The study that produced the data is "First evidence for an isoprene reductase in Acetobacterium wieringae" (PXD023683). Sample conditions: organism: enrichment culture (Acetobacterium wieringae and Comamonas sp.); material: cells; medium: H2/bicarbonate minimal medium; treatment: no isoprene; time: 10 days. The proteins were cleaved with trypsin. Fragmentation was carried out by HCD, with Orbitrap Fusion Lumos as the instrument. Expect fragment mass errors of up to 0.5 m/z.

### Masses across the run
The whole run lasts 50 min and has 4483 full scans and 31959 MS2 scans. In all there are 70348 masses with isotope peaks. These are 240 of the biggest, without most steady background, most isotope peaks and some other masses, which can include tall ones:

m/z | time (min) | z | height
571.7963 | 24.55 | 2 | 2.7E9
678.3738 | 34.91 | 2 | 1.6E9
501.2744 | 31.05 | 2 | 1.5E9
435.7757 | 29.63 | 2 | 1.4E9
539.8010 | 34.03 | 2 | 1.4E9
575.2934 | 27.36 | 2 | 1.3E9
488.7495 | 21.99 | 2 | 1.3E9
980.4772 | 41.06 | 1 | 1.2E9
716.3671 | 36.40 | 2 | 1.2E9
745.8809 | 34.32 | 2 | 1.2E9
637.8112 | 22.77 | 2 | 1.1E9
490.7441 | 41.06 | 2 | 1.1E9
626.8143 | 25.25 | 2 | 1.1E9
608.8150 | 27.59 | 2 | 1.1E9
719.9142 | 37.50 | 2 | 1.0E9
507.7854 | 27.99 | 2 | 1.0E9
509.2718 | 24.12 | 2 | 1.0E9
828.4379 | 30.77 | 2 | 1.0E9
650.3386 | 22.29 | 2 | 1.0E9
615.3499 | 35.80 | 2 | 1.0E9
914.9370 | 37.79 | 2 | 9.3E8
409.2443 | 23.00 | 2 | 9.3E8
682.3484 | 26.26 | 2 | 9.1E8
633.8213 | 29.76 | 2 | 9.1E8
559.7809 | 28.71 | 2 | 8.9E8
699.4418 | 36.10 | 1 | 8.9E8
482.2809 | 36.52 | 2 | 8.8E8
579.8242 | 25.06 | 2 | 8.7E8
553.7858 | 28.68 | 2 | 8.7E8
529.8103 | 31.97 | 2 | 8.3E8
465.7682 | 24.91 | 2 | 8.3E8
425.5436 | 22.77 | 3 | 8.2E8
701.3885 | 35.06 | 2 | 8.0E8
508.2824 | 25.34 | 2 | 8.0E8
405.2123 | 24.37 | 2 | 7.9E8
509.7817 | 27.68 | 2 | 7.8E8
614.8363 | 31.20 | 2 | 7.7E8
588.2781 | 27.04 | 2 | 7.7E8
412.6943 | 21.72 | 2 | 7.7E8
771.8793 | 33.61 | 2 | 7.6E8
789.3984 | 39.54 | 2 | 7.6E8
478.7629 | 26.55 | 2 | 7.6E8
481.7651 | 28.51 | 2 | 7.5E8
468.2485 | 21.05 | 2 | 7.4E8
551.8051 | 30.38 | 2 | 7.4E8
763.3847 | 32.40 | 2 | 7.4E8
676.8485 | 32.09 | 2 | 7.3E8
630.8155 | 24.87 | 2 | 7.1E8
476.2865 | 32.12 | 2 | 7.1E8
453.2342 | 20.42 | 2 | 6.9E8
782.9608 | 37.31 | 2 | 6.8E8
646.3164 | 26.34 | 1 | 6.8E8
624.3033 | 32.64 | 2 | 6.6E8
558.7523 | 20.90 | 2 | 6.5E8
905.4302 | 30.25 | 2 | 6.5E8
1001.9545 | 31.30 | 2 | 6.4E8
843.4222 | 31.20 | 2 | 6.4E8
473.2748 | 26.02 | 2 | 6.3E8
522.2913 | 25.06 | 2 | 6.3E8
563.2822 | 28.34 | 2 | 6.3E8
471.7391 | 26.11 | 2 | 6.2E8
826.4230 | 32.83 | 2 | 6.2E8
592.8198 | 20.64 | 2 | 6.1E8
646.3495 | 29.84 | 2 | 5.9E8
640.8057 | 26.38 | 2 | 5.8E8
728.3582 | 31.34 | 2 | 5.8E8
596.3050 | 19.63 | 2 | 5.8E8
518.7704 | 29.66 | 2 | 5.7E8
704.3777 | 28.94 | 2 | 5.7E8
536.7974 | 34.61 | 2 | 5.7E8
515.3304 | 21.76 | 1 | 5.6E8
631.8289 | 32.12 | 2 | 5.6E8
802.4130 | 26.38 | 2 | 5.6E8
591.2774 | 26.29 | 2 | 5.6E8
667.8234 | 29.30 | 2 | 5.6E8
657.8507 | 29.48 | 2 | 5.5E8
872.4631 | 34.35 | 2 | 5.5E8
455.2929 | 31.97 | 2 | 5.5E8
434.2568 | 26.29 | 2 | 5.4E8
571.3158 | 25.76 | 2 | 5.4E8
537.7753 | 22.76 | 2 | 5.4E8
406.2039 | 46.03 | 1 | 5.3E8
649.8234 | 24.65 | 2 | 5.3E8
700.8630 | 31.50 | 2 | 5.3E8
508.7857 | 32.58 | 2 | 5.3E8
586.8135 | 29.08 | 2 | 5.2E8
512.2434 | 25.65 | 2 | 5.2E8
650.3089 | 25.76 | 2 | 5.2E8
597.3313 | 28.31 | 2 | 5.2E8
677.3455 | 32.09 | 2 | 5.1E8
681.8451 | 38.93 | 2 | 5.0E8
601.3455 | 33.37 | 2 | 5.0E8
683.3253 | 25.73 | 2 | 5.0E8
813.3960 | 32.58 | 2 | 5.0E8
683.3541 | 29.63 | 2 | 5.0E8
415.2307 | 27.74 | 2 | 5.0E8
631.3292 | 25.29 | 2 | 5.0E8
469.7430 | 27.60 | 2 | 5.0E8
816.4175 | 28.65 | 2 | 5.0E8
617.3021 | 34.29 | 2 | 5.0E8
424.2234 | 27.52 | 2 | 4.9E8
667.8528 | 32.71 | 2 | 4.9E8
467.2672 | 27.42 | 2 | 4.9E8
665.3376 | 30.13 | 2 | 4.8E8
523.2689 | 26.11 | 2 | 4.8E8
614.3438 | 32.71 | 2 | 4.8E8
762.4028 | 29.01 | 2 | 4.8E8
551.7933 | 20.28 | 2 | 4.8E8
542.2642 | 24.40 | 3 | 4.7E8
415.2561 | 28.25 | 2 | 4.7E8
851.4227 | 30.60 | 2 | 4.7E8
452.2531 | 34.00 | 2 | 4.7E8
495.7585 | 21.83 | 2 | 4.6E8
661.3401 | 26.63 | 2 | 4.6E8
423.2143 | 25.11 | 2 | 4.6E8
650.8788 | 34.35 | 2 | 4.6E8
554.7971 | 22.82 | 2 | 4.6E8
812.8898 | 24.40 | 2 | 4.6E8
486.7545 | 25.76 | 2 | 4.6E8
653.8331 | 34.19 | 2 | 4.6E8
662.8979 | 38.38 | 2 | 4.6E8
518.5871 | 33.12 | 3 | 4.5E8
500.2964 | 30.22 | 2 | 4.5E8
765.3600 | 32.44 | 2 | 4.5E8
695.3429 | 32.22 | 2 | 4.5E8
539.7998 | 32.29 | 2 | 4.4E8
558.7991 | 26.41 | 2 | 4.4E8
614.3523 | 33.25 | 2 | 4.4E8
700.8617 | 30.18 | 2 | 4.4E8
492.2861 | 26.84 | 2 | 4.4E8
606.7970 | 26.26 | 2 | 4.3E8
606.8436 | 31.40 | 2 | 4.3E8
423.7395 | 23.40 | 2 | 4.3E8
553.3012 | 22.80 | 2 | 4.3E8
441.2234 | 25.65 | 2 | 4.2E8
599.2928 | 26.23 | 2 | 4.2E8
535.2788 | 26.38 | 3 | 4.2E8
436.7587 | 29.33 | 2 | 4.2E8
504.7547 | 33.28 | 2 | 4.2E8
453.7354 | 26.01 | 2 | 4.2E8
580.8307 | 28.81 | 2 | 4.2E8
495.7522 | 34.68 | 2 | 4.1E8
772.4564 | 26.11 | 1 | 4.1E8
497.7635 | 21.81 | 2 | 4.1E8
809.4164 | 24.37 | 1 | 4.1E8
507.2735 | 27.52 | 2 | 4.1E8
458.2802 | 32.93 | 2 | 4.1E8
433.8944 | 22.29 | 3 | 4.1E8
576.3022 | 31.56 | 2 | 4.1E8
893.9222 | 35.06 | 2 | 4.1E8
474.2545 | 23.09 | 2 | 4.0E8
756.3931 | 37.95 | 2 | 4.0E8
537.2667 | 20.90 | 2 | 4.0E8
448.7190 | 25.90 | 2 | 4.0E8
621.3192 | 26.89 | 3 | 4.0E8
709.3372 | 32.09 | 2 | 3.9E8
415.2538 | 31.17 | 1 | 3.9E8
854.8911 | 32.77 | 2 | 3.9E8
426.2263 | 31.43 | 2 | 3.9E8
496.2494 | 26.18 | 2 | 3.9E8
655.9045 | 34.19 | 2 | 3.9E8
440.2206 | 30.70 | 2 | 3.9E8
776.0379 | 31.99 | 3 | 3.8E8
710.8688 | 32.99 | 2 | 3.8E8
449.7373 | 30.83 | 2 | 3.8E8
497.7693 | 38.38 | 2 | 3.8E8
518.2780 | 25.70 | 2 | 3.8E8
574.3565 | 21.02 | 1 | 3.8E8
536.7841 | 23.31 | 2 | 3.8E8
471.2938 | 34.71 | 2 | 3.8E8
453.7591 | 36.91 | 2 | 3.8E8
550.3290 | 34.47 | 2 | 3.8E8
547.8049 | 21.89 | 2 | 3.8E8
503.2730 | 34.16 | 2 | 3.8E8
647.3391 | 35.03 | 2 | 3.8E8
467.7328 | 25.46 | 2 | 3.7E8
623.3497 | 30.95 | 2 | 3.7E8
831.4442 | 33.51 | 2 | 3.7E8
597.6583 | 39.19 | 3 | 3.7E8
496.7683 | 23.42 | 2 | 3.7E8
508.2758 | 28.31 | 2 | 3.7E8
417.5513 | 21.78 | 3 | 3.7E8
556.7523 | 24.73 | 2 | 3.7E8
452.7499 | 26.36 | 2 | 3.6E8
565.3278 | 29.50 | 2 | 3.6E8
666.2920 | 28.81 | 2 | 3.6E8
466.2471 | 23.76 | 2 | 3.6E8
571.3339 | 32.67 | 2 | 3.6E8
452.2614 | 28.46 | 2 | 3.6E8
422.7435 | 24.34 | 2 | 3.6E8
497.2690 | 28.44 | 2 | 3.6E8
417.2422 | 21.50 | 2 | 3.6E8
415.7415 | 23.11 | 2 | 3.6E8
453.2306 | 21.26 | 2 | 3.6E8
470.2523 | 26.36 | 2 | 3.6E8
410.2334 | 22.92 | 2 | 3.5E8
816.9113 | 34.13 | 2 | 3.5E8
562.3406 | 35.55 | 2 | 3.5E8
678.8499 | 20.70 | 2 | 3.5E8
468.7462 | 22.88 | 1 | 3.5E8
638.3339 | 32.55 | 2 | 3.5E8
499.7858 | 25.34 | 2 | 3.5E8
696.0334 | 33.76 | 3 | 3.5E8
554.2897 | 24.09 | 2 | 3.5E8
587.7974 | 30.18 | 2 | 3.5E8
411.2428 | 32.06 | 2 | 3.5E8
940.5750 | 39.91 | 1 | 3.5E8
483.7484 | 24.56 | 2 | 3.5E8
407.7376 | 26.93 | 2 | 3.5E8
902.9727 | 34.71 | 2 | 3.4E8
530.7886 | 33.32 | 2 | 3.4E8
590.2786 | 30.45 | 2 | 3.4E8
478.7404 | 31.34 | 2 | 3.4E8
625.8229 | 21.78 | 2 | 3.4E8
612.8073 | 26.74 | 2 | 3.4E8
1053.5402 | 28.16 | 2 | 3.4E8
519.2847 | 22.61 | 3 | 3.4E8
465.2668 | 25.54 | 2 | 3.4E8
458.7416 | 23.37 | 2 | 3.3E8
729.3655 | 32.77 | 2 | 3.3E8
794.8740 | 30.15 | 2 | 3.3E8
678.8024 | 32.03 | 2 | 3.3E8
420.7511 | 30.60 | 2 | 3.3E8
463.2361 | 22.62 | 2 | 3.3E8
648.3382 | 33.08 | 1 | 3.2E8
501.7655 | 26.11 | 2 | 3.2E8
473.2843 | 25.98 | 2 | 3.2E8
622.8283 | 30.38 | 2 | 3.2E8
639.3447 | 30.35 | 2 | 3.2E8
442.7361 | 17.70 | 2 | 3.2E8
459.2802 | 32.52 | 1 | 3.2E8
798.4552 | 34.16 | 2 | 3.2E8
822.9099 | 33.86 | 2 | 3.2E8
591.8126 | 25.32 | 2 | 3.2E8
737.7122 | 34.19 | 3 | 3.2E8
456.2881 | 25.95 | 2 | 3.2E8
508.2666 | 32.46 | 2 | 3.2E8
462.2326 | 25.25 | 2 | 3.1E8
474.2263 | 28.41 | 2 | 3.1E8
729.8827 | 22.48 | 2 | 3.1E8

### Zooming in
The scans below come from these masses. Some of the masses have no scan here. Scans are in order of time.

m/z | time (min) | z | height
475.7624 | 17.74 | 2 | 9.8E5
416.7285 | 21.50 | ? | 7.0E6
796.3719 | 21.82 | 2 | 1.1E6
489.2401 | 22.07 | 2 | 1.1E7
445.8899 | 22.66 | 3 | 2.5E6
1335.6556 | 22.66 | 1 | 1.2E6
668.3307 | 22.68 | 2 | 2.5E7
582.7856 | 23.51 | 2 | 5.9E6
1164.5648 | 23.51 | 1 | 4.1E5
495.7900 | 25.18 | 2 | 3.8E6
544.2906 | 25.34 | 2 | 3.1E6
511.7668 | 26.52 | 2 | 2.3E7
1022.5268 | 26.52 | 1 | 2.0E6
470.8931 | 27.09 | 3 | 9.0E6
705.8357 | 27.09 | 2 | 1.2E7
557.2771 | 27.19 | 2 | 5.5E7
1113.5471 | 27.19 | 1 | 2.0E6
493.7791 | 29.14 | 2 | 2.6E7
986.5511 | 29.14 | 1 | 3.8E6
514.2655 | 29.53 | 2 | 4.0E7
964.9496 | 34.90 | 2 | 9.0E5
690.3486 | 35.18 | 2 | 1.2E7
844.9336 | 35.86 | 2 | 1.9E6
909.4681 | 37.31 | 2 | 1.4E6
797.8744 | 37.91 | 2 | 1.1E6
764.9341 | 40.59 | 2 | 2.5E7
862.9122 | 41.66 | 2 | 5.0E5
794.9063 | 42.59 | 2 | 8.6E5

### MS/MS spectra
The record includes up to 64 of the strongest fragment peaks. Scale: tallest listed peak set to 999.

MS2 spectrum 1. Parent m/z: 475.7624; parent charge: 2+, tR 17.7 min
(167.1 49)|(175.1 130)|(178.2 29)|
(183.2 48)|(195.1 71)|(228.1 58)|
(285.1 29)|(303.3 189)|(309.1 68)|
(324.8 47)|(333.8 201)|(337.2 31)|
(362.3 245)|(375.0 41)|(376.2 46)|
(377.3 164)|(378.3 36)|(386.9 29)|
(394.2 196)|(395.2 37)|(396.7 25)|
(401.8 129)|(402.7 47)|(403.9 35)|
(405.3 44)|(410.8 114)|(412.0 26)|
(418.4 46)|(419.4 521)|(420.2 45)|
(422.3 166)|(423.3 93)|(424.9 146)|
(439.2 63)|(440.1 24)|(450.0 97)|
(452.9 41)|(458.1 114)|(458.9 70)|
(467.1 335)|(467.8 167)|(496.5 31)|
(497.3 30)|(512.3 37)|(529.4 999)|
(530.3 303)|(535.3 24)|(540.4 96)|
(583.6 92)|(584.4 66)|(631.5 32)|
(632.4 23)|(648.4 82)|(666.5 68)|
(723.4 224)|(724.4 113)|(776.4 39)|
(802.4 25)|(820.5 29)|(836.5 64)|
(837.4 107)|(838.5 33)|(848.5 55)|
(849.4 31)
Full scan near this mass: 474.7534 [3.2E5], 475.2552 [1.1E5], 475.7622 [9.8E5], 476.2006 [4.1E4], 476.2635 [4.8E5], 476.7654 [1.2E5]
Matches:
- LNGHPEKR [99%]
Marked peaks: 529.4 = y4, 419.4 = y7++, 467.1 = precursor-H2O++, 530.3 = y4 isotope, 362.3 = y6++, 723.4 = y6, 333.8 = y5++, 394.2 = a4, 303.3 = y2, 422.3 = b4, 175.1 = y1, 724.4 = y6 isotope, 837.4 = y7, 648.4 = b6 or y5-H2O, 666.5 = y5, 228.1 = b2, 405.3 = b4-NH3, 776.4 = b7, 512.3 = y4-NH3, 838.5 = y7 isotope, 285.1 = b3, 820.5 = y7-NH3

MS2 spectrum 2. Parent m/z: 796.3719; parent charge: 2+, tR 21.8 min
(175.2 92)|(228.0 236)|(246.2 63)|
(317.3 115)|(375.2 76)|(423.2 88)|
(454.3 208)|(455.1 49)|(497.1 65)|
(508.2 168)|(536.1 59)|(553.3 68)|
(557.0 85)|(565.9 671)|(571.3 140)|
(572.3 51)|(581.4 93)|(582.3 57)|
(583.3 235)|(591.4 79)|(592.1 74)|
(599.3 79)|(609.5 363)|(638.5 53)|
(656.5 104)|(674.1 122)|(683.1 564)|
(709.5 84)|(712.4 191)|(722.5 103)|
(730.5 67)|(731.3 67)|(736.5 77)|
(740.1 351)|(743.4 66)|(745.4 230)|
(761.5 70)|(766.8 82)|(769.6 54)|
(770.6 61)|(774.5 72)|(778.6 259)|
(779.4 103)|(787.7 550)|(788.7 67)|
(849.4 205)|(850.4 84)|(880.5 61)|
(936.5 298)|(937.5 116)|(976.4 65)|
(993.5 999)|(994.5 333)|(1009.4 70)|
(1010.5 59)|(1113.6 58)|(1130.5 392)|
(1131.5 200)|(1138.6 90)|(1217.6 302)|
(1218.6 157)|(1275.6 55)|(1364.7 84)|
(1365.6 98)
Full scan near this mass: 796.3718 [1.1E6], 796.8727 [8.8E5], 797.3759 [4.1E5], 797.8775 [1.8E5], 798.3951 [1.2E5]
Matches:
- LNFSHGSHEEHAAR [99%]
Marked peaks: 993.5 = y9, 565.9 = y10++, 683.1 = y12++, 787.7 = precursor-H2O++, 1130.5 = y10, 609.5 = y11++, 740.1 = y13++, 994.5 = y9 isotope, 1217.6 = y11, 936.5 = y8, 228.0 = b2, 583.3 = y5, 454.3 = y4, 849.4 = y7, 1131.5 = y10 isotope, 712.4 = y6, 1218.6 = y11 isotope, 571.3 = a5, 674.1 = b12++ or y12-H2O++, 937.5 = y8 isotope, 317.3 = y3, 656.5 = b6, 581.4 = b5-H2O, 175.2 = y1, 1138.6 = b10, 557.0 = y10-H2O++, 1364.7 = y12, 709.5 = b13++, 850.4 = y7 isotope, 599.3 = b5, 375.2 = b3, 1009.4 = b9, 743.4 = b7, 246.2 = y2, 880.5 = b8, 1113.6 = y10-NH3, 1275.6 = b11, 455.1 = y4 isotope

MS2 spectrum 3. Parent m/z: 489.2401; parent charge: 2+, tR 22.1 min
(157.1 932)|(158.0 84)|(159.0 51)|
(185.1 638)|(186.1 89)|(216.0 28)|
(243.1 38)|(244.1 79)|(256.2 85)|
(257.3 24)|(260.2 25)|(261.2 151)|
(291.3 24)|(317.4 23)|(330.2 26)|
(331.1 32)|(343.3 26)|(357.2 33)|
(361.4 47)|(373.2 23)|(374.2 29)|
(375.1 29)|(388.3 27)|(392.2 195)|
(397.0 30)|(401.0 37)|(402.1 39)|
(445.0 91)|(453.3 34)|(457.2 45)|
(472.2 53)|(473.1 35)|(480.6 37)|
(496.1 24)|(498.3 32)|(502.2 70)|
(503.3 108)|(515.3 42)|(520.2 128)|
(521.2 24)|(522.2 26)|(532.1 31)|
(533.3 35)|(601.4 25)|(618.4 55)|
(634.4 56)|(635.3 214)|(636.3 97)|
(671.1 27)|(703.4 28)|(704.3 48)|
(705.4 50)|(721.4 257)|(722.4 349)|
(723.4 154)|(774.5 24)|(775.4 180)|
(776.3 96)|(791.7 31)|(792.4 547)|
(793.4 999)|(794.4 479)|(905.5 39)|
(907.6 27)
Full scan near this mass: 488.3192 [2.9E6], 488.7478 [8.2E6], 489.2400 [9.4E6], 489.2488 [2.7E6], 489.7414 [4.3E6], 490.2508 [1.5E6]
Matches:
- ALASN[+0.9840]QMNK [80%]
- ALASNQ[+0.9840]MNK [15%]
Positional isomers that this scan does not fully resolve.
Marked peaks (first sequence): 793.4 = y7, 157.1 = a2, 185.1 = b2, 794.4 = y7 isotope, 722.4 = y6, 635.3 = y5, 392.2 = y3, 775.4 = y7-H2O, 723.4 = y6 isotope, 261.2 = y2, 520.2 = y4, 503.3 = y4-NH3, 636.3 = y5 isotope, 256.2 = b3, 502.2 = y4-H2O, 618.4 = y5-NH3, 705.4 = y6-NH3, 704.3 = y6-H2O, 243.1 = y2-H2O, 374.2 = y3-H2O, 343.3 = b4, 521.2 = y4 isotope

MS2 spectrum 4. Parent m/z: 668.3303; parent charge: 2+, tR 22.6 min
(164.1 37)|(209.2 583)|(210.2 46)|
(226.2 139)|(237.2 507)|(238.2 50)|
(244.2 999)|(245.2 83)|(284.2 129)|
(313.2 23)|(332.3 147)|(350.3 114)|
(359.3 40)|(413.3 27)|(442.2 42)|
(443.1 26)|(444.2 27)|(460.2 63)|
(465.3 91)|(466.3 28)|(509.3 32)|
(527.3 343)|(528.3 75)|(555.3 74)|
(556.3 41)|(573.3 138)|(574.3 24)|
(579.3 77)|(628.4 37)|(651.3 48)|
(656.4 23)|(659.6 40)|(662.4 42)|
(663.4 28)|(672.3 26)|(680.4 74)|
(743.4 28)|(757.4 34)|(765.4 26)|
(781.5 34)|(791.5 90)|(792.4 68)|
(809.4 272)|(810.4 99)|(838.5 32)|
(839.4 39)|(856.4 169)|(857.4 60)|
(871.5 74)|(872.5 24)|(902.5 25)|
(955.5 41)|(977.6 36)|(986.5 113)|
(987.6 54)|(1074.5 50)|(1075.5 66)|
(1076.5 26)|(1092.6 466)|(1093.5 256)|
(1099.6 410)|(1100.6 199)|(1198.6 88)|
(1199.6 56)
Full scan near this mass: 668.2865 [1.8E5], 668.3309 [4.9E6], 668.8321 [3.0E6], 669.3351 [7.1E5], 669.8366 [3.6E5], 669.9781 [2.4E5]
Matches:
- HVIDNTEPADPK [99%]
Marked peaks: 244.2 = y2, 209.2 = a2, 237.2 = b2, 1092.6 = b10, 1099.6 = y10, 527.3 = y5, 809.4 = b7, 1093.5 = b10 isotope, 1100.6 = y10 isotope, 332.3 = b3-H2O, 226.2 = y2-H2O, 350.3 = b3, 986.5 = y9, 810.4 = b7 isotope, 465.3 = b4, 791.5 = b7-H2O, 1198.6 = y11, 579.3 = b5, 528.3 = y5 isotope, 871.5 = y8, 680.4 = b6, 1075.5 = b10-NH3, 1199.6 = y11 isotope, 987.6 = y9 isotope, 1074.5 = b10-H2O, 662.4 = b6-H2O, 359.3 = y3, 977.6 = b9, 781.5 = a7, 757.4 = y7, 509.3 = y5-H2O, 466.3 = b4 isotope, 413.3 = y4-NH3, 1076.5 = b10-NH3 isotope, 872.5 = y8 isotope, 656.4 = y6

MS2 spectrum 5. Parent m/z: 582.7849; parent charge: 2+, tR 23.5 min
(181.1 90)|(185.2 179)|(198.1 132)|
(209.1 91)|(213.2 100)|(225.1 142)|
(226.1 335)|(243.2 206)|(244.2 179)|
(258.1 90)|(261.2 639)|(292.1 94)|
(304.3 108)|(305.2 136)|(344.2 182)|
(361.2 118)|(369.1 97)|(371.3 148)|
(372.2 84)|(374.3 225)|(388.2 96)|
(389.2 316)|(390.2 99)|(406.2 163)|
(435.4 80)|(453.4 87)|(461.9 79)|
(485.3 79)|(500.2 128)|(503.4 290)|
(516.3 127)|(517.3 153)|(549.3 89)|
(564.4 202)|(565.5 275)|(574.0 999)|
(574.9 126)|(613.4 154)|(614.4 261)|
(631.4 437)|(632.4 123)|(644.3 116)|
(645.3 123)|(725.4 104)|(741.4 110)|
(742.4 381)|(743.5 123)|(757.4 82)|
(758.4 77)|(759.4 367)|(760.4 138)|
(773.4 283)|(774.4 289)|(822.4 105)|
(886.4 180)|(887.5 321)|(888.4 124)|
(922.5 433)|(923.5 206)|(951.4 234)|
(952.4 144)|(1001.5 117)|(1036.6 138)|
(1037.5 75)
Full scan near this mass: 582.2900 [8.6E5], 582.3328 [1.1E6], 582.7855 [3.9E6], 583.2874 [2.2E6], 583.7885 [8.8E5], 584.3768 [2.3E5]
Matches:
- QNYQQEINK [99%]
Marked peaks: 574.0 = precursor-H2O++, 261.2 = y2, 631.4 = y5, 922.5 = y7, 742.4 = y6-NH3, 759.4 = y6, 226.1 = b2-NH3, 887.5 = b7-NH3, 389.2 = b3-NH3, 503.4 = y4, 774.4 = b6-NH3, 773.4 = b6-H2O, 614.4 = y5-NH3, 374.3 = y3, 923.5 = y7 isotope, 243.2 = b2, 886.4 = b7-H2O, 406.2 = b3, 613.4 = y5-H2O, 517.3 = b4-NH3, 225.1 = b2-H2O, 760.4 = y6 isotope, 1036.6 = y8, 516.3 = b4-H2O, 888.4 = b7-NH3 isotope, 645.3 = b5-NH3, 743.5 = y6-NH3 isotope, 632.4 = y5 isotope, 1001.5 = b8-NH3, 644.3 = b5-H2O, 741.4 = y6-H2O, 390.2 = b3-NH3 isotope, 388.2 = b3-H2O, 485.3 = y4-H2O, 461.9 = y7++, 1037.5 = y8 isotope

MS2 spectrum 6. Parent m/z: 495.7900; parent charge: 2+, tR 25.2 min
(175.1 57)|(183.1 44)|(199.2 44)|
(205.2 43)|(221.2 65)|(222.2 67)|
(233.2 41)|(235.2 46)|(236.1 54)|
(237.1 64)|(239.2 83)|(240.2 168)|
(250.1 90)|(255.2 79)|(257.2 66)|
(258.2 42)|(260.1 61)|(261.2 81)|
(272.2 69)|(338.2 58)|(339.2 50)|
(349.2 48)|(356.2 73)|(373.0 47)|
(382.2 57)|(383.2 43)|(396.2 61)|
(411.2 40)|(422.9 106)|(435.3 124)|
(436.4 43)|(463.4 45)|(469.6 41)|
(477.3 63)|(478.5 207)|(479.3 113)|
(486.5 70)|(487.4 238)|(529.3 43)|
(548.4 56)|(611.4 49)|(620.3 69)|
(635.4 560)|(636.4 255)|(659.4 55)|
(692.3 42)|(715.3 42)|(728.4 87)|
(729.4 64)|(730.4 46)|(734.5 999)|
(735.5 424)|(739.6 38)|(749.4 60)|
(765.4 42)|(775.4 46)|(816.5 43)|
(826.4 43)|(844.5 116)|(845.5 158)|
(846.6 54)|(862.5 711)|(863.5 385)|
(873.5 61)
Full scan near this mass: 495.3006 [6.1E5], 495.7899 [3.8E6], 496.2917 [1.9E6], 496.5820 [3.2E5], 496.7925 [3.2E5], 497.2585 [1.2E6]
Matches:
- KQVSIYPR [99%]
Marked peaks: 734.5 = y6, 862.5 = y7, 635.4 = y5, 735.5 = y6 isotope, 863.5 = y7 isotope, 636.4 = y5 isotope, 240.2 = b2-NH3, 845.5 = y7-NH3, 435.3 = y3, 844.5 = y7-H2O, 422.9 = y7-H2O++, 239.2 = b2-H2O, 255.2 = y2-NH3, 356.2 = b3, 272.2 = y2, 257.2 = b2, 338.2 = b3-H2O, 175.1 = y1, 548.4 = y4, 846.6 = y7-NH3 isotope, 436.4 = y3 isotope, 816.5 = b7

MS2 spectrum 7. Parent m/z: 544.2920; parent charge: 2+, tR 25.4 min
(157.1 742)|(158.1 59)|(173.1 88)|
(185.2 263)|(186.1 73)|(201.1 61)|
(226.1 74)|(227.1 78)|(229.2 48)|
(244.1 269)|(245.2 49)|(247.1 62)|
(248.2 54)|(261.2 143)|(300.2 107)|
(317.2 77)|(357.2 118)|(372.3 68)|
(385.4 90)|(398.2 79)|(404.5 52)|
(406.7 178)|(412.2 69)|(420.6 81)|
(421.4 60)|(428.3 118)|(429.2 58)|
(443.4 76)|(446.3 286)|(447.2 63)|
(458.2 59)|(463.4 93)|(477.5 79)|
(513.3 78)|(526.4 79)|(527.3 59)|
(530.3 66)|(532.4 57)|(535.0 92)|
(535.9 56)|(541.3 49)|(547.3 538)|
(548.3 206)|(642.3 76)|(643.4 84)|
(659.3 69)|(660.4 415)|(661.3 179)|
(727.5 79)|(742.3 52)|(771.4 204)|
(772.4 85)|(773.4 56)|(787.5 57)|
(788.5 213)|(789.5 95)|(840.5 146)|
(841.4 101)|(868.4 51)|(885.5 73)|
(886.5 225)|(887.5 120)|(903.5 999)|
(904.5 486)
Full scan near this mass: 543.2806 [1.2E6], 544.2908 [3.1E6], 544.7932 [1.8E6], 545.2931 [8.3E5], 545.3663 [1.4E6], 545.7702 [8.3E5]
Matches:
- AIDQLTGQNK [99%]
Marked peaks: 903.5 = y8, 157.1 = a2, 547.3 = y5, 904.5 = y8 isotope, 660.4 = y6, 446.3 = y4, 244.1 = y2-NH3, 185.2 = b2, 886.5 = y8-NH3, 788.5 = y7, 548.3 = y5 isotope, 771.4 = y7-NH3, 661.3 = y6 isotope, 261.2 = y2, 887.5 = y8-NH3 isotope, 428.3 = b4, 300.2 = b3, 789.5 = y7 isotope, 772.4 = y7-NH3 isotope, 643.4 = y6-NH3, 513.3 = a5, 885.5 = y8-H2O, 372.3 = y3-NH3, 530.3 = y5-NH3, 447.2 = y4 isotope, 541.3 = b5

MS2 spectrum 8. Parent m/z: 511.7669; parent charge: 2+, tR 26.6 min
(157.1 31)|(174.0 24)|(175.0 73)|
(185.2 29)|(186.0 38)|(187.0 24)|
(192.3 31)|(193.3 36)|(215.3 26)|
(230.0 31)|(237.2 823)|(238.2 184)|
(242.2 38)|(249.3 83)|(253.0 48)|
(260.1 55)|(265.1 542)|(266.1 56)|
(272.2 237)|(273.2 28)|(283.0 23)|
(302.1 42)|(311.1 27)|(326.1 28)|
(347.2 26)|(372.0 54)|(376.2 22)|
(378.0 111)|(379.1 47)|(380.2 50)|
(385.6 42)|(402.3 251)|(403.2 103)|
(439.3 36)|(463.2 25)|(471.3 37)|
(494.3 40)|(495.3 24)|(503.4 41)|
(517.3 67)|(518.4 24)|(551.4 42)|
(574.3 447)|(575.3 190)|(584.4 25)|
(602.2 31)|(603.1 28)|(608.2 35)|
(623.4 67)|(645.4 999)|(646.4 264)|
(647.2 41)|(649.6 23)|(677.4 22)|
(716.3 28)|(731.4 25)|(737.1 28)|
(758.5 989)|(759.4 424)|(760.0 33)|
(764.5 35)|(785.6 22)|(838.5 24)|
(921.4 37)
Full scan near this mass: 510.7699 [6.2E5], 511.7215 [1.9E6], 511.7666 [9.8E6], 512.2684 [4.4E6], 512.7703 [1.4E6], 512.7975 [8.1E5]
Matches:
- TYLAGDGAVR [99%]
Marked peaks: 645.4 = y7, 758.5 = y8, 237.2 = a2, 265.1 = b2, 574.3 = y6, 759.4 = y8 isotope, 646.4 = y7 isotope, 402.3 = y4, 575.3 = y6 isotope, 378.0 = b3, 517.3 = y5, 921.4 = y9, 731.4 = b8-H2O, 518.4 = y5 isotope

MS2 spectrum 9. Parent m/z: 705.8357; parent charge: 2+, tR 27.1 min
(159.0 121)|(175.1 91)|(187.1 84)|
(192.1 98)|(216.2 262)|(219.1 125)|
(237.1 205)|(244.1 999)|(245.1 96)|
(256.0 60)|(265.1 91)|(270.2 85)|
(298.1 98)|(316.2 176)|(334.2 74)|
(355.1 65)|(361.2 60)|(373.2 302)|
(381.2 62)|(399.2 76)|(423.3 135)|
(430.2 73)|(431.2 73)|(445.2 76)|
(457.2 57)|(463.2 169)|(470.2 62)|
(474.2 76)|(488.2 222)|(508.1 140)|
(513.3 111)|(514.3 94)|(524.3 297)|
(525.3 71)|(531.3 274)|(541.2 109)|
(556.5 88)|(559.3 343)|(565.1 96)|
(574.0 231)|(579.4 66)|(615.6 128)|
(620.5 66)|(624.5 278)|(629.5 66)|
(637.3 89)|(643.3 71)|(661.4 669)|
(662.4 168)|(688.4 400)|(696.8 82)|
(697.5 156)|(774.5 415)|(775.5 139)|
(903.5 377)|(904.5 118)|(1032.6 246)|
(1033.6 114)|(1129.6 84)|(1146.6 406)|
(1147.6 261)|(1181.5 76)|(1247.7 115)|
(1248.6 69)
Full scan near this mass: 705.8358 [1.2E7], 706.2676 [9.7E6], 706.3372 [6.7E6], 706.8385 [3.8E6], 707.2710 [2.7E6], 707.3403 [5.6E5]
Matches:
- YTNEEIHTFTR [99%]
Marked peaks: 661.4 = y5, 774.5 = y6, 1146.6 = y9, 903.5 = y7, 524.3 = y4, 624.5 = y10++, 1147.6 = y9 isotope, 1032.6 = y8, 574.0 = y9++, 237.1 = a2, 662.4 = y5 isotope, 775.5 = y6 isotope, 423.3 = y3, 904.5 = y7 isotope, 1247.7 = y10, 1033.6 = y8 isotope, 175.1 = y1, 265.1 = b2, 637.3 = b5, 1129.6 = y9-NH3, 696.8 = precursor-H2O++, 525.3 = y4 isotope, 643.3 = y5-H2O, 1248.6 = y10 isotope, 361.2 = b3-H2O

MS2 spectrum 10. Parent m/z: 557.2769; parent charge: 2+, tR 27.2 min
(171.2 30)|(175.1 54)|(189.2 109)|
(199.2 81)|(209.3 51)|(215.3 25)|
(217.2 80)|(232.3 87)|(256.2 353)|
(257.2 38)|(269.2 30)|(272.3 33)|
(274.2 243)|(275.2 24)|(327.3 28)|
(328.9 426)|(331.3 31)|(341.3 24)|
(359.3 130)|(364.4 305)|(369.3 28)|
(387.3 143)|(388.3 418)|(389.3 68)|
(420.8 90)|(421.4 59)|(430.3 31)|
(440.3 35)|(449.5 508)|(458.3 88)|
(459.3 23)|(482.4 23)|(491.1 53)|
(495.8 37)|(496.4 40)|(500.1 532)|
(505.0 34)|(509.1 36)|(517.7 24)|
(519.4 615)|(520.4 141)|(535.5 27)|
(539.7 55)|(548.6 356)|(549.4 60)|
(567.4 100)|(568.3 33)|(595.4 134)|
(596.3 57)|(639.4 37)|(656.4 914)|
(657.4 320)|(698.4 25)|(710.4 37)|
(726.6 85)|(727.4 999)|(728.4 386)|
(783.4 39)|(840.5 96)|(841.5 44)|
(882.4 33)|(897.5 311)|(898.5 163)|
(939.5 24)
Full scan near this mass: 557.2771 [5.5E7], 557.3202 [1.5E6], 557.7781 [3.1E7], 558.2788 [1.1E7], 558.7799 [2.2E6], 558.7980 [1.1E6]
Matches:
- DTGLAHMGVGR [99%]
Marked peaks: 727.4 = y7, 656.4 = y6, 519.4 = y5, 500.1 = y10++, 449.5 = y9++, 328.9 = y6++, 388.3 = y4, 728.4 = y7 isotope, 548.6 = precursor-H2O++, 256.2 = b3-H2O, 657.4 = y6 isotope, 897.5 = y9, 364.4 = y7++, 274.2 = b3, 898.5 = y9 isotope, 387.3 = b4, 520.4 = y5 isotope, 595.4 = b6, 359.3 = a4, 189.2 = a2, 567.4 = a6, 840.5 = y8, 420.8 = y8++, 458.3 = b5, 232.3 = y2, 726.6 = b7, 199.2 = b2-H2O, 217.2 = b2, 389.3 = y4 isotope, 596.3 = b6 isotope, 175.1 = y1, 841.5 = y8 isotope, 783.4 = b8, 710.4 = y7-NH3, 639.4 = y6-NH3, 440.3 = b5-H2O, 882.4 = b9, 331.3 = y3, 430.3 = a5, 369.3 = b4-H2O, 215.3 = y2-NH3, 698.4 = a7, 939.5 = b10, 459.3 = b5 isotope

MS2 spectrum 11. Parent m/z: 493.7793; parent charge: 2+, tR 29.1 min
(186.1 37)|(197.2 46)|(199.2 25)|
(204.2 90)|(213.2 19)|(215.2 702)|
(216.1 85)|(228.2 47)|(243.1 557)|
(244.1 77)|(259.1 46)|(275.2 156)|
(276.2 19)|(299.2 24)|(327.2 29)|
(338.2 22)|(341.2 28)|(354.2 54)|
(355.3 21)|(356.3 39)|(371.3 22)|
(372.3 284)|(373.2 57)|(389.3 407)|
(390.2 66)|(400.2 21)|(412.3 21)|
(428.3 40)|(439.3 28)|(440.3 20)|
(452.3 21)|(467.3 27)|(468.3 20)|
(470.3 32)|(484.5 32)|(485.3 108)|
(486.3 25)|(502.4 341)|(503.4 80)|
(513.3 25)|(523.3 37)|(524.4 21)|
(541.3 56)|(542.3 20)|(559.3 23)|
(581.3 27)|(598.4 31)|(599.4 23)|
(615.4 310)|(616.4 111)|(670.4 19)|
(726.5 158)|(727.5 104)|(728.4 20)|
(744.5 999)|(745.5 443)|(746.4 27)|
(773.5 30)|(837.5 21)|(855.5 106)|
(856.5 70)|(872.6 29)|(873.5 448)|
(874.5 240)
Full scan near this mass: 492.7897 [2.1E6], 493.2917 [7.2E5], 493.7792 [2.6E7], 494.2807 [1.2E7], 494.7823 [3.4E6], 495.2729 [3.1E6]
Matches:
- LEELINAGK [99%]
Marked peaks: 744.5 = y7, 215.2 = a2, 243.1 = b2, 873.5 = y8, 745.5 = y7 isotope, 389.3 = y4, 502.4 = y5, 615.4 = y6, 372.3 = b3, 874.5 = y8 isotope, 726.5 = y7-H2O, 275.2 = y3, 616.4 = y6 isotope, 855.5 = y8-H2O, 204.2 = y2, 503.4 = y5 isotope, 390.2 = y4 isotope, 373.2 = b3 isotope, 354.2 = b3-H2O, 467.3 = b4-H2O

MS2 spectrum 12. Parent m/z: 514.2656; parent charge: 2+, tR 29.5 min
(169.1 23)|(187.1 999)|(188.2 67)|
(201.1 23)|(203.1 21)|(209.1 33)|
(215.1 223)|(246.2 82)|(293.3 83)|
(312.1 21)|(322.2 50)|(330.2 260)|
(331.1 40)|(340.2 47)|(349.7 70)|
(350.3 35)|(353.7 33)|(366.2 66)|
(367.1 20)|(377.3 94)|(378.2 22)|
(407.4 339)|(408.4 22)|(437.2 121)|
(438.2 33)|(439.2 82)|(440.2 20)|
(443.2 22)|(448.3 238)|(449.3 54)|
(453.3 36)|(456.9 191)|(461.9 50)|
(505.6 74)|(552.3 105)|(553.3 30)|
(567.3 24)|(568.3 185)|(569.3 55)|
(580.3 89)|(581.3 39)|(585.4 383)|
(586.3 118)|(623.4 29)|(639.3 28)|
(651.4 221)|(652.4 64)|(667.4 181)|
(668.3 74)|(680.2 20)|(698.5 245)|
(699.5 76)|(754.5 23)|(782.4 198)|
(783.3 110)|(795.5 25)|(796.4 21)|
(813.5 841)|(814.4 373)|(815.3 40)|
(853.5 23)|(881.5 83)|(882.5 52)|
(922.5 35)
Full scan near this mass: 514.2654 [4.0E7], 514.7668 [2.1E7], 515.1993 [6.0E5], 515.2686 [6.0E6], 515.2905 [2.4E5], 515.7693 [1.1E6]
Matches:
- DVDLHAMVK [99%]
Marked peaks: 187.1 = a2, 813.5 = y7, 585.4 = y5, 814.4 = y7 isotope, 407.4 = y7++, 330.2 = b3, 698.5 = y6, 448.3 = y4, 215.1 = b2, 651.4 = b6, 782.4 = b7, 456.9 = y8++, 568.3 = y5-NH3, 586.3 = y5 isotope, 783.3 = b7 isotope, 552.3 = a5, 377.3 = y3, 580.3 = b5, 293.3 = y5++, 881.5 = b8, 246.2 = y2, 699.5 = y6 isotope, 652.4 = b6 isotope, 569.3 = y5-NH3 isotope, 449.3 = y4 isotope, 882.5 = b8 isotope, 581.3 = b5 isotope, 623.4 = a6, 795.5 = y7-H2O, 567.3 = y5-H2O, 853.5 = a8, 378.2 = y3 isotope, 443.2 = b4, 312.1 = b3-H2O

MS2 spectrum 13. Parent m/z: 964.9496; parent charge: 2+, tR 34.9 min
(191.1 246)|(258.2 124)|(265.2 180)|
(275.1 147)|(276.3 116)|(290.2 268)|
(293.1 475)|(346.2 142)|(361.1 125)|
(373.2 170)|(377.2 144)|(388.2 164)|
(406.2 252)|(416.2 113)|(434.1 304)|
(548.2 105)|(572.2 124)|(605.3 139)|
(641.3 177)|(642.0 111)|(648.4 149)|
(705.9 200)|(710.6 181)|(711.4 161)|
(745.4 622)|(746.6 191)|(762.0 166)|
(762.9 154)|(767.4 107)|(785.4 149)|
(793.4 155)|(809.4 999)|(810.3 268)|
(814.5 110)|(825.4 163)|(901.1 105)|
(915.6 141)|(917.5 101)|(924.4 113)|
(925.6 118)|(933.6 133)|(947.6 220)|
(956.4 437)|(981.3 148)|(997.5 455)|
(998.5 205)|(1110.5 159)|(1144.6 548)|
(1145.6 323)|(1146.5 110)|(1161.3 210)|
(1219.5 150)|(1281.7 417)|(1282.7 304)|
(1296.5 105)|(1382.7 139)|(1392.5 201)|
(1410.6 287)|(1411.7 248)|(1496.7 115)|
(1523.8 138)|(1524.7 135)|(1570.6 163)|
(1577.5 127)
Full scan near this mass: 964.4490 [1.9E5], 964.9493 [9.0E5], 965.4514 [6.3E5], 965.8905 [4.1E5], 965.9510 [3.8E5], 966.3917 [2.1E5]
Matches:
- EYIIEHFGDDYLGTEK [99%]
Marked peaks: 1144.6 = y10, 293.1 = b2, 997.5 = y9, 956.4 = precursor-H2O++, 1281.7 = y11, 1145.6 = y10 isotope, 1282.7 = y11 isotope, 434.1 = y4, 1410.6 = y12, 406.2 = b3, 1411.7 = y12 isotope, 998.5 = y9 isotope, 705.9 = y12++, 265.2 = a2, 641.3 = y11++, 388.2 = b3-H2O, 825.4 = y7, 1219.5 = b10, 785.4 = b6, 648.4 = b5, 275.1 = b2-H2O, 377.2 = y3, 1382.7 = b11, 1523.8 = y13, 1524.7 = y13 isotope, 258.2 = y2-H2O, 416.2 = y4-H2O, 767.4 = b6-H2O

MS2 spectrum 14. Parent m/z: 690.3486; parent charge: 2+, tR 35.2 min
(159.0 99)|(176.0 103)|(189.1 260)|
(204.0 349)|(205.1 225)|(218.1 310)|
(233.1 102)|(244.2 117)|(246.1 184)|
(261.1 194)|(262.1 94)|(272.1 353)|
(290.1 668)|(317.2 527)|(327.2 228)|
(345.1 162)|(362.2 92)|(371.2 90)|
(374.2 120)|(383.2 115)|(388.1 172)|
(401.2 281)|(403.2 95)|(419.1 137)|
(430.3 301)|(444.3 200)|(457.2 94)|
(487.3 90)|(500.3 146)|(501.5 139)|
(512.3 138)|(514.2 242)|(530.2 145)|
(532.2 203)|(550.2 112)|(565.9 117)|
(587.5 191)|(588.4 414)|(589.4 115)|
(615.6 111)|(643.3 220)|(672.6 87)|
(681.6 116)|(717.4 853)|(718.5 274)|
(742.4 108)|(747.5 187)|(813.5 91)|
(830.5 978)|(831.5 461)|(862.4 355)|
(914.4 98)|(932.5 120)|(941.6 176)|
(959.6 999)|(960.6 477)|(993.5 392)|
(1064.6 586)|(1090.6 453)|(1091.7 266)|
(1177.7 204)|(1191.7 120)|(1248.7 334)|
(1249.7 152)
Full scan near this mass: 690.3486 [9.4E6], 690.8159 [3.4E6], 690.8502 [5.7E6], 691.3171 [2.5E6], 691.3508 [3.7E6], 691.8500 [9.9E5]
Matches:
- MGTMEIESALVAK [99%]
Marked peaks: 959.6 = y9, 830.5 = y8, 717.4 = y7, 290.1 = b3, 317.2 = y3, 960.6 = y9 isotope, 831.5 = y8 isotope, 1090.6 = y10, 588.4 = y6, 272.1 = b3-H2O, 1248.7 = y12, 218.1 = y2, 430.3 = y4, 718.5 = y7 isotope, 1091.7 = y10 isotope, 189.1 = b2, 532.2 = b5-H2O, 941.6 = y9-H2O, 1249.7 = y12 isotope, 932.5 = b9-H2O, 1191.7 = y11, 681.6 = precursor-H2O++, 589.4 = y6 isotope, 550.2 = b5, 403.2 = b4-H2O, 813.5 = y8-NH3

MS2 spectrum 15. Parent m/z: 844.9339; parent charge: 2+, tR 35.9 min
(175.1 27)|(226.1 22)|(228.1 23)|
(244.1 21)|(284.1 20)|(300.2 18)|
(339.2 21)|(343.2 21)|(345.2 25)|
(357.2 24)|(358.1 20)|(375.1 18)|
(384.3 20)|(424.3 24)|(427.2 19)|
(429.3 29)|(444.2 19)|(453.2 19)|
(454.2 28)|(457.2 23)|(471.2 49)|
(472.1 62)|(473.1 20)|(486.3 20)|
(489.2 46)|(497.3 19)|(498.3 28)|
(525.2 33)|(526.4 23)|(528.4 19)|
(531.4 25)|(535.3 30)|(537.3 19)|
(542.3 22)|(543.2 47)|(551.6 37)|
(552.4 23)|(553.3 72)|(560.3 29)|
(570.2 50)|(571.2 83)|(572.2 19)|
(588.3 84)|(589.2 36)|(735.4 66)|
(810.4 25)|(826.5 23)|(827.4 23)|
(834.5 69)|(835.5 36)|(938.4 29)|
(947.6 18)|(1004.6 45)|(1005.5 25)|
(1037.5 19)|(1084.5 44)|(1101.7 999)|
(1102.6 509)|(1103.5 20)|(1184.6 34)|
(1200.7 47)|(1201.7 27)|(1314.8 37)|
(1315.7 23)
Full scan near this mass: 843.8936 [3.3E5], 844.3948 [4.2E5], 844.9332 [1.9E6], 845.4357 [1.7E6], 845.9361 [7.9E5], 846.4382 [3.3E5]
Matches:
- SGTENVPGIVGFGEAVR [99%]
Marked peaks: 1101.7 = y11, 1102.6 = y11 isotope, 588.3 = b6, 571.2 = b6-NH3, 834.5 = y8, 735.4 = y7, 472.1 = b5-NH3, 570.2 = b6-H2O, 471.2 = b5-H2O, 1200.7 = y12, 489.2 = b5, 1004.6 = y10, 1084.5 = y11-NH3, 1314.8 = y13, 835.5 = y8 isotope, 589.2 = b6 isotope, 560.3 = a6, 1201.7 = y12 isotope, 175.1 = y1, 345.2 = y3, 1005.5 = y10 isotope, 531.4 = y5, 357.2 = b4-H2O, 228.1 = b3-H2O, 457.2 = y4-NH3, 1315.7 = y13 isotope, 473.1 = b5-NH3 isotope, 572.2 = b6-NH3 isotope

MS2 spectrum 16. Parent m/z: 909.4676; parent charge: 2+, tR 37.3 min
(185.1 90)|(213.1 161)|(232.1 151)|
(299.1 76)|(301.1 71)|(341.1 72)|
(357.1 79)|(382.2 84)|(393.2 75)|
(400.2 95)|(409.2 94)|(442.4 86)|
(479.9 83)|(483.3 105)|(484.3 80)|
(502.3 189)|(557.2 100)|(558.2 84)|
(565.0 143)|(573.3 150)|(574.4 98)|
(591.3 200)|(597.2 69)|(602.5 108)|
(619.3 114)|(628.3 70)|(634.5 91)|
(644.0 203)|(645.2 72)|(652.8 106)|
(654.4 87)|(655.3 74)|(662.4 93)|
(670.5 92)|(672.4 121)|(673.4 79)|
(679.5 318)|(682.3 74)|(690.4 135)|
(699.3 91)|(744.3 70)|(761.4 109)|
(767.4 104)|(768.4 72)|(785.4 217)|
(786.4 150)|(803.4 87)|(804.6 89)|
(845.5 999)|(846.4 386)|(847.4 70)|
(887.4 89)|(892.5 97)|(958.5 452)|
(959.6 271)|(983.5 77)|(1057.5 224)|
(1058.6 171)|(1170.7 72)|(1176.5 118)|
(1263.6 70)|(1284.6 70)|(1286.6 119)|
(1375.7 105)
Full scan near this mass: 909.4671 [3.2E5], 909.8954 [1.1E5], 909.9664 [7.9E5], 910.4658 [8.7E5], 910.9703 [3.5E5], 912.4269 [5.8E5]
Matches:
- AVSFENLVIPENTDAAK [80%]
Marked peaks: 845.5 = y8, 958.5 = y9, 846.4 = y8 isotope, 959.6 = y9 isotope, 1057.5 = y10, 1058.6 = y10 isotope, 619.3 = y6, 761.4 = b7, 479.9 = y9++, 1170.7 = y11, 744.3 = b7-NH3, 1284.6 = y12

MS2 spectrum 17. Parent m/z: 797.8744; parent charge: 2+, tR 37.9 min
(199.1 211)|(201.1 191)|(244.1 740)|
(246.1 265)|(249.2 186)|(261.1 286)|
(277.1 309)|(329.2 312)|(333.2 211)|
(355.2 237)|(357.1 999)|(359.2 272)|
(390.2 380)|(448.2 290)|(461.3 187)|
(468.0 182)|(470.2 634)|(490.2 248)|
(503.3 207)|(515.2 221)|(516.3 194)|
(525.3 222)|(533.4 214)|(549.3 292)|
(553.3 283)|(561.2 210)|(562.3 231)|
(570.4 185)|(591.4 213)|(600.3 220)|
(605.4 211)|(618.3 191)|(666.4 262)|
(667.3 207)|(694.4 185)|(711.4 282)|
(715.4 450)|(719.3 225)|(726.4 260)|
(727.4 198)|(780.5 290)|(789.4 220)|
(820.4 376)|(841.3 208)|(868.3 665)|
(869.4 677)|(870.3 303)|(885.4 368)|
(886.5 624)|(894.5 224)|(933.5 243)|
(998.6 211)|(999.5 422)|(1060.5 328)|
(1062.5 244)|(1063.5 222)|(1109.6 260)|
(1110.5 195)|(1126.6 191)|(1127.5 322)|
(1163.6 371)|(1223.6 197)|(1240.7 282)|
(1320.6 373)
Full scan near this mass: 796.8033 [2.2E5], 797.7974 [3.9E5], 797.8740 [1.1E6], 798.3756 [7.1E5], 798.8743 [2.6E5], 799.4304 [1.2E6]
Matches:
- MNWTEITTDLENK [99%]
Marked peaks: 390.2 = y3, 820.4 = y7, 1163.6 = y10, 261.1 = y2, 246.1 = b2, 1062.5 = y9, 933.5 = y8, 719.3 = y6, 515.2 = b4-H2O, 600.3 = y5-H2O, 533.4 = b4, 503.3 = y4, 618.3 = y5

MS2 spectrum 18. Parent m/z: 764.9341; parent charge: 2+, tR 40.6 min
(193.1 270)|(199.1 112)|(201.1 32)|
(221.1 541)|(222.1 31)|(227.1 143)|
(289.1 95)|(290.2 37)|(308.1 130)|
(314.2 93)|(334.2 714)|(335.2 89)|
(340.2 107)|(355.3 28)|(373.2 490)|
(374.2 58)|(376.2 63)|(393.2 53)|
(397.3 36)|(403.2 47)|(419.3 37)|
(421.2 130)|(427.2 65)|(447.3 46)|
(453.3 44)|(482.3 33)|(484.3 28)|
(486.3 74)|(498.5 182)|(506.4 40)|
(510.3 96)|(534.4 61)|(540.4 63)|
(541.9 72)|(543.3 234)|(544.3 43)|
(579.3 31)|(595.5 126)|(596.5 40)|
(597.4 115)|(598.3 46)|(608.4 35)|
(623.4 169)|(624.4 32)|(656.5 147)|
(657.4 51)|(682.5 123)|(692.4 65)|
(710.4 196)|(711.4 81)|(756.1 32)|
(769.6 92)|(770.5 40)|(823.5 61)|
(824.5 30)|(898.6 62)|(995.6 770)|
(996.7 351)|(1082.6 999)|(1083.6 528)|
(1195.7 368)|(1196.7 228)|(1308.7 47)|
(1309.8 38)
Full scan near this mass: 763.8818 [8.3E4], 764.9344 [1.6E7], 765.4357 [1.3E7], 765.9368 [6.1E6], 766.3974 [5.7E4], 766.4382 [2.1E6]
Matches:
- GYLISPEILGLPEK [99%]
Marked peaks: 1082.6 = y10, 995.6 = y9, 334.2 = b3, 221.1 = b2, 1083.6 = y10 isotope, 373.2 = y3, 1195.7 = y11, 996.7 = y9 isotope, 193.1 = a2, 543.3 = y5, 1196.7 = y11 isotope, 498.5 = y9++, 656.5 = y6, 769.6 = y7, 486.3 = y4, 541.9 = y10++, 898.6 = y8, 534.4 = b5, 374.2 = y3 isotope, 657.4 = y6 isotope, 1308.7 = y12, 447.3 = b4, 544.3 = y5 isotope, 770.5 = y7 isotope, 506.4 = a5, 1309.8 = y12 isotope, 419.3 = a4, 355.3 = y3-H2O

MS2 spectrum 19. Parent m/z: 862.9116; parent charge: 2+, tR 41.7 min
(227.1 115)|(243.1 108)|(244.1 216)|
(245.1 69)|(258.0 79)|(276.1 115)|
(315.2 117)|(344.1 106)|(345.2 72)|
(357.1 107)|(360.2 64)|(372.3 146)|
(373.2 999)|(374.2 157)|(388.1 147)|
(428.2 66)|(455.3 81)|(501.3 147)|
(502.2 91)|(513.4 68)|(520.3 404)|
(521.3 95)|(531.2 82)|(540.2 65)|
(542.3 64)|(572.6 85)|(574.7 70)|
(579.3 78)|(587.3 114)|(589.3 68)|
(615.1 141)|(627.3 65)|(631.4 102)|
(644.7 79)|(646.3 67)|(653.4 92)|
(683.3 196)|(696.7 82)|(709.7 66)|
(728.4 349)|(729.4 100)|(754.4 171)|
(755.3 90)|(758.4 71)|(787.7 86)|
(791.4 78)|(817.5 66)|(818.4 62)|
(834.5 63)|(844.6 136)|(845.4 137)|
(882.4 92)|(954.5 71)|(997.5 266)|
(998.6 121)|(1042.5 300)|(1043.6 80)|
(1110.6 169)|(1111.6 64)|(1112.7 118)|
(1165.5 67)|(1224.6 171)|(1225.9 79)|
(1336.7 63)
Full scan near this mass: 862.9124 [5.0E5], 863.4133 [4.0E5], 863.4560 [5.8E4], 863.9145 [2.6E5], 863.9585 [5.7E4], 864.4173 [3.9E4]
Matches:
- [-17.0265]-QFIENLDQAYFPEK [99%]
Marked peaks: 373.2 = y3, 520.3 = y4, 728.4 = b6, 1042.5 = b9, 997.5 = y8, 683.3 = y5, 754.4 = y6, 1224.6 = y10, 1110.6 = y9, 374.2 = y3 isotope, 501.3 = b4, 372.3 = b3, 998.6 = y8 isotope, 276.1 = y2, 587.3 = a5, 344.1 = a3, 729.4 = b6 isotope, 521.3 = y4 isotope, 882.4 = y7, 755.3 = y6 isotope, 1043.6 = b9 isotope, 954.5 = b8-NH3, 1111.6 = y9 isotope, 1336.7 = y11-NH3

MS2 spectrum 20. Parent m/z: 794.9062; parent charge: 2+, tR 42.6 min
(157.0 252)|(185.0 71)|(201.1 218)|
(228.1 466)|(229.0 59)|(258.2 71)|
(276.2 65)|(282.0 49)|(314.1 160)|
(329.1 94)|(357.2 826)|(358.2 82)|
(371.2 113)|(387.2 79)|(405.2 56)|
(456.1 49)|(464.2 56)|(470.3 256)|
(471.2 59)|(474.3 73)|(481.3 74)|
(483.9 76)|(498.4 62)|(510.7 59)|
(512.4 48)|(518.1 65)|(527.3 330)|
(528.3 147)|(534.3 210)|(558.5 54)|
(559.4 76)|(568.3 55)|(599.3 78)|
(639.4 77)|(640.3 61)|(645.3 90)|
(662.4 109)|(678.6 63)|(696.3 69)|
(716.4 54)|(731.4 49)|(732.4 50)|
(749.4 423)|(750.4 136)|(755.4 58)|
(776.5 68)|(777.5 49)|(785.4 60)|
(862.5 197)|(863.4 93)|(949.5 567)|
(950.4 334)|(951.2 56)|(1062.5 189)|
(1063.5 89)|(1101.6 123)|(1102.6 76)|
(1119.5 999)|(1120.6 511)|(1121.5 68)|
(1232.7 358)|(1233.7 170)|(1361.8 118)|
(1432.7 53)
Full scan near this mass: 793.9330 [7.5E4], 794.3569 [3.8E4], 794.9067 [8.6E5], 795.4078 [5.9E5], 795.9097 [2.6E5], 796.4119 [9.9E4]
Matches:
- [+43.0058]-LAEIGLSLSQEEEK [90%]
Marked peaks: 1119.5 = y10, 357.2 = b3, 949.5 = y8, 1120.6 = y10 isotope, 228.1 = b2, 749.4 = y6, 1232.7 = y11, 950.4 = y8 isotope, 527.3 = b5, 470.3 = b4, 157.0 = b1, 534.3 = y4, 862.5 = y7, 1062.5 = y9, 1233.7 = y11 isotope, 528.3 = b5 isotope, 750.4 = y6 isotope, 1101.6 = y10-H2O, 1361.8 = y12, 662.4 = y5, 329.1 = a3, 863.4 = y7 isotope, 645.3 = y5-NH3, 1063.5 = y9 isotope, 358.2 = b3 isotope, 387.2 = y3-H2O, 258.2 = y2-H2O, 276.2 = y2, 640.3 = b6, 471.2 = b4 isotope, 405.2 = y3, 1432.7 = y13, 732.4 = y6-NH3, 731.4 = y6-H2O

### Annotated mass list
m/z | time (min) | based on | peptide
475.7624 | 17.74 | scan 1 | LNGHPEKR
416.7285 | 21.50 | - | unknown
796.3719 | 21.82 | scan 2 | LNFSHGSHEEHAAR
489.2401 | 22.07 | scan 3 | ALASN[+0.9840]QMNK (site uncertain)
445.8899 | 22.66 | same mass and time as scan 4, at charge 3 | HVIDNTEPADPK
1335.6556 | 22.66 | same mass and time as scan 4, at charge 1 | HVIDNTEPADPK
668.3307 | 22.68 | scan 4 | HVIDNTEPADPK
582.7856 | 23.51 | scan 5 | QNYQQEINK
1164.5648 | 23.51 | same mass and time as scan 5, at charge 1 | QNYQQEINK
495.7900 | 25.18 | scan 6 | KQVSIYPR
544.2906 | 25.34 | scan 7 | AIDQLTGQNK
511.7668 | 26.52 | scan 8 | TYLAGDGAVR
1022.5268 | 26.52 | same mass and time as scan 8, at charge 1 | TYLAGDGAVR
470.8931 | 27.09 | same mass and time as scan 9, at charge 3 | YTNEEIHTFTR
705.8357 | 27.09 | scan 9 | YTNEEIHTFTR
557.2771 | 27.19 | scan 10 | DTGLAHMGVGR
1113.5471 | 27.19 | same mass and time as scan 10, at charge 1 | DTGLAHMGVGR
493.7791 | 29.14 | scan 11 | LEELINAGK
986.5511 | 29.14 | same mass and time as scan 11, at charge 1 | LEELINAGK
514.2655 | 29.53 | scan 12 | DVDLHAMVK
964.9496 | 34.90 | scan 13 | EYIIEHFGDDYLGTEK
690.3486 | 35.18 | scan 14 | MGTMEIESALVAK
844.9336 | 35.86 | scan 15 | SGTENVPGIVGFGEAVR
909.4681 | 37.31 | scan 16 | AVSFENLVIPENTDAAK (uncertain)
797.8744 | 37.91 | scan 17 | MNWTEITTDLENK
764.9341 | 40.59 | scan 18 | GYLISPEILGLPEK
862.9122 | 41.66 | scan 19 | [-17.0265]-QFIENLDQAYFPEK
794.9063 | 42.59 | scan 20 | [+43.0058]-LAEIGLSLSQEEEK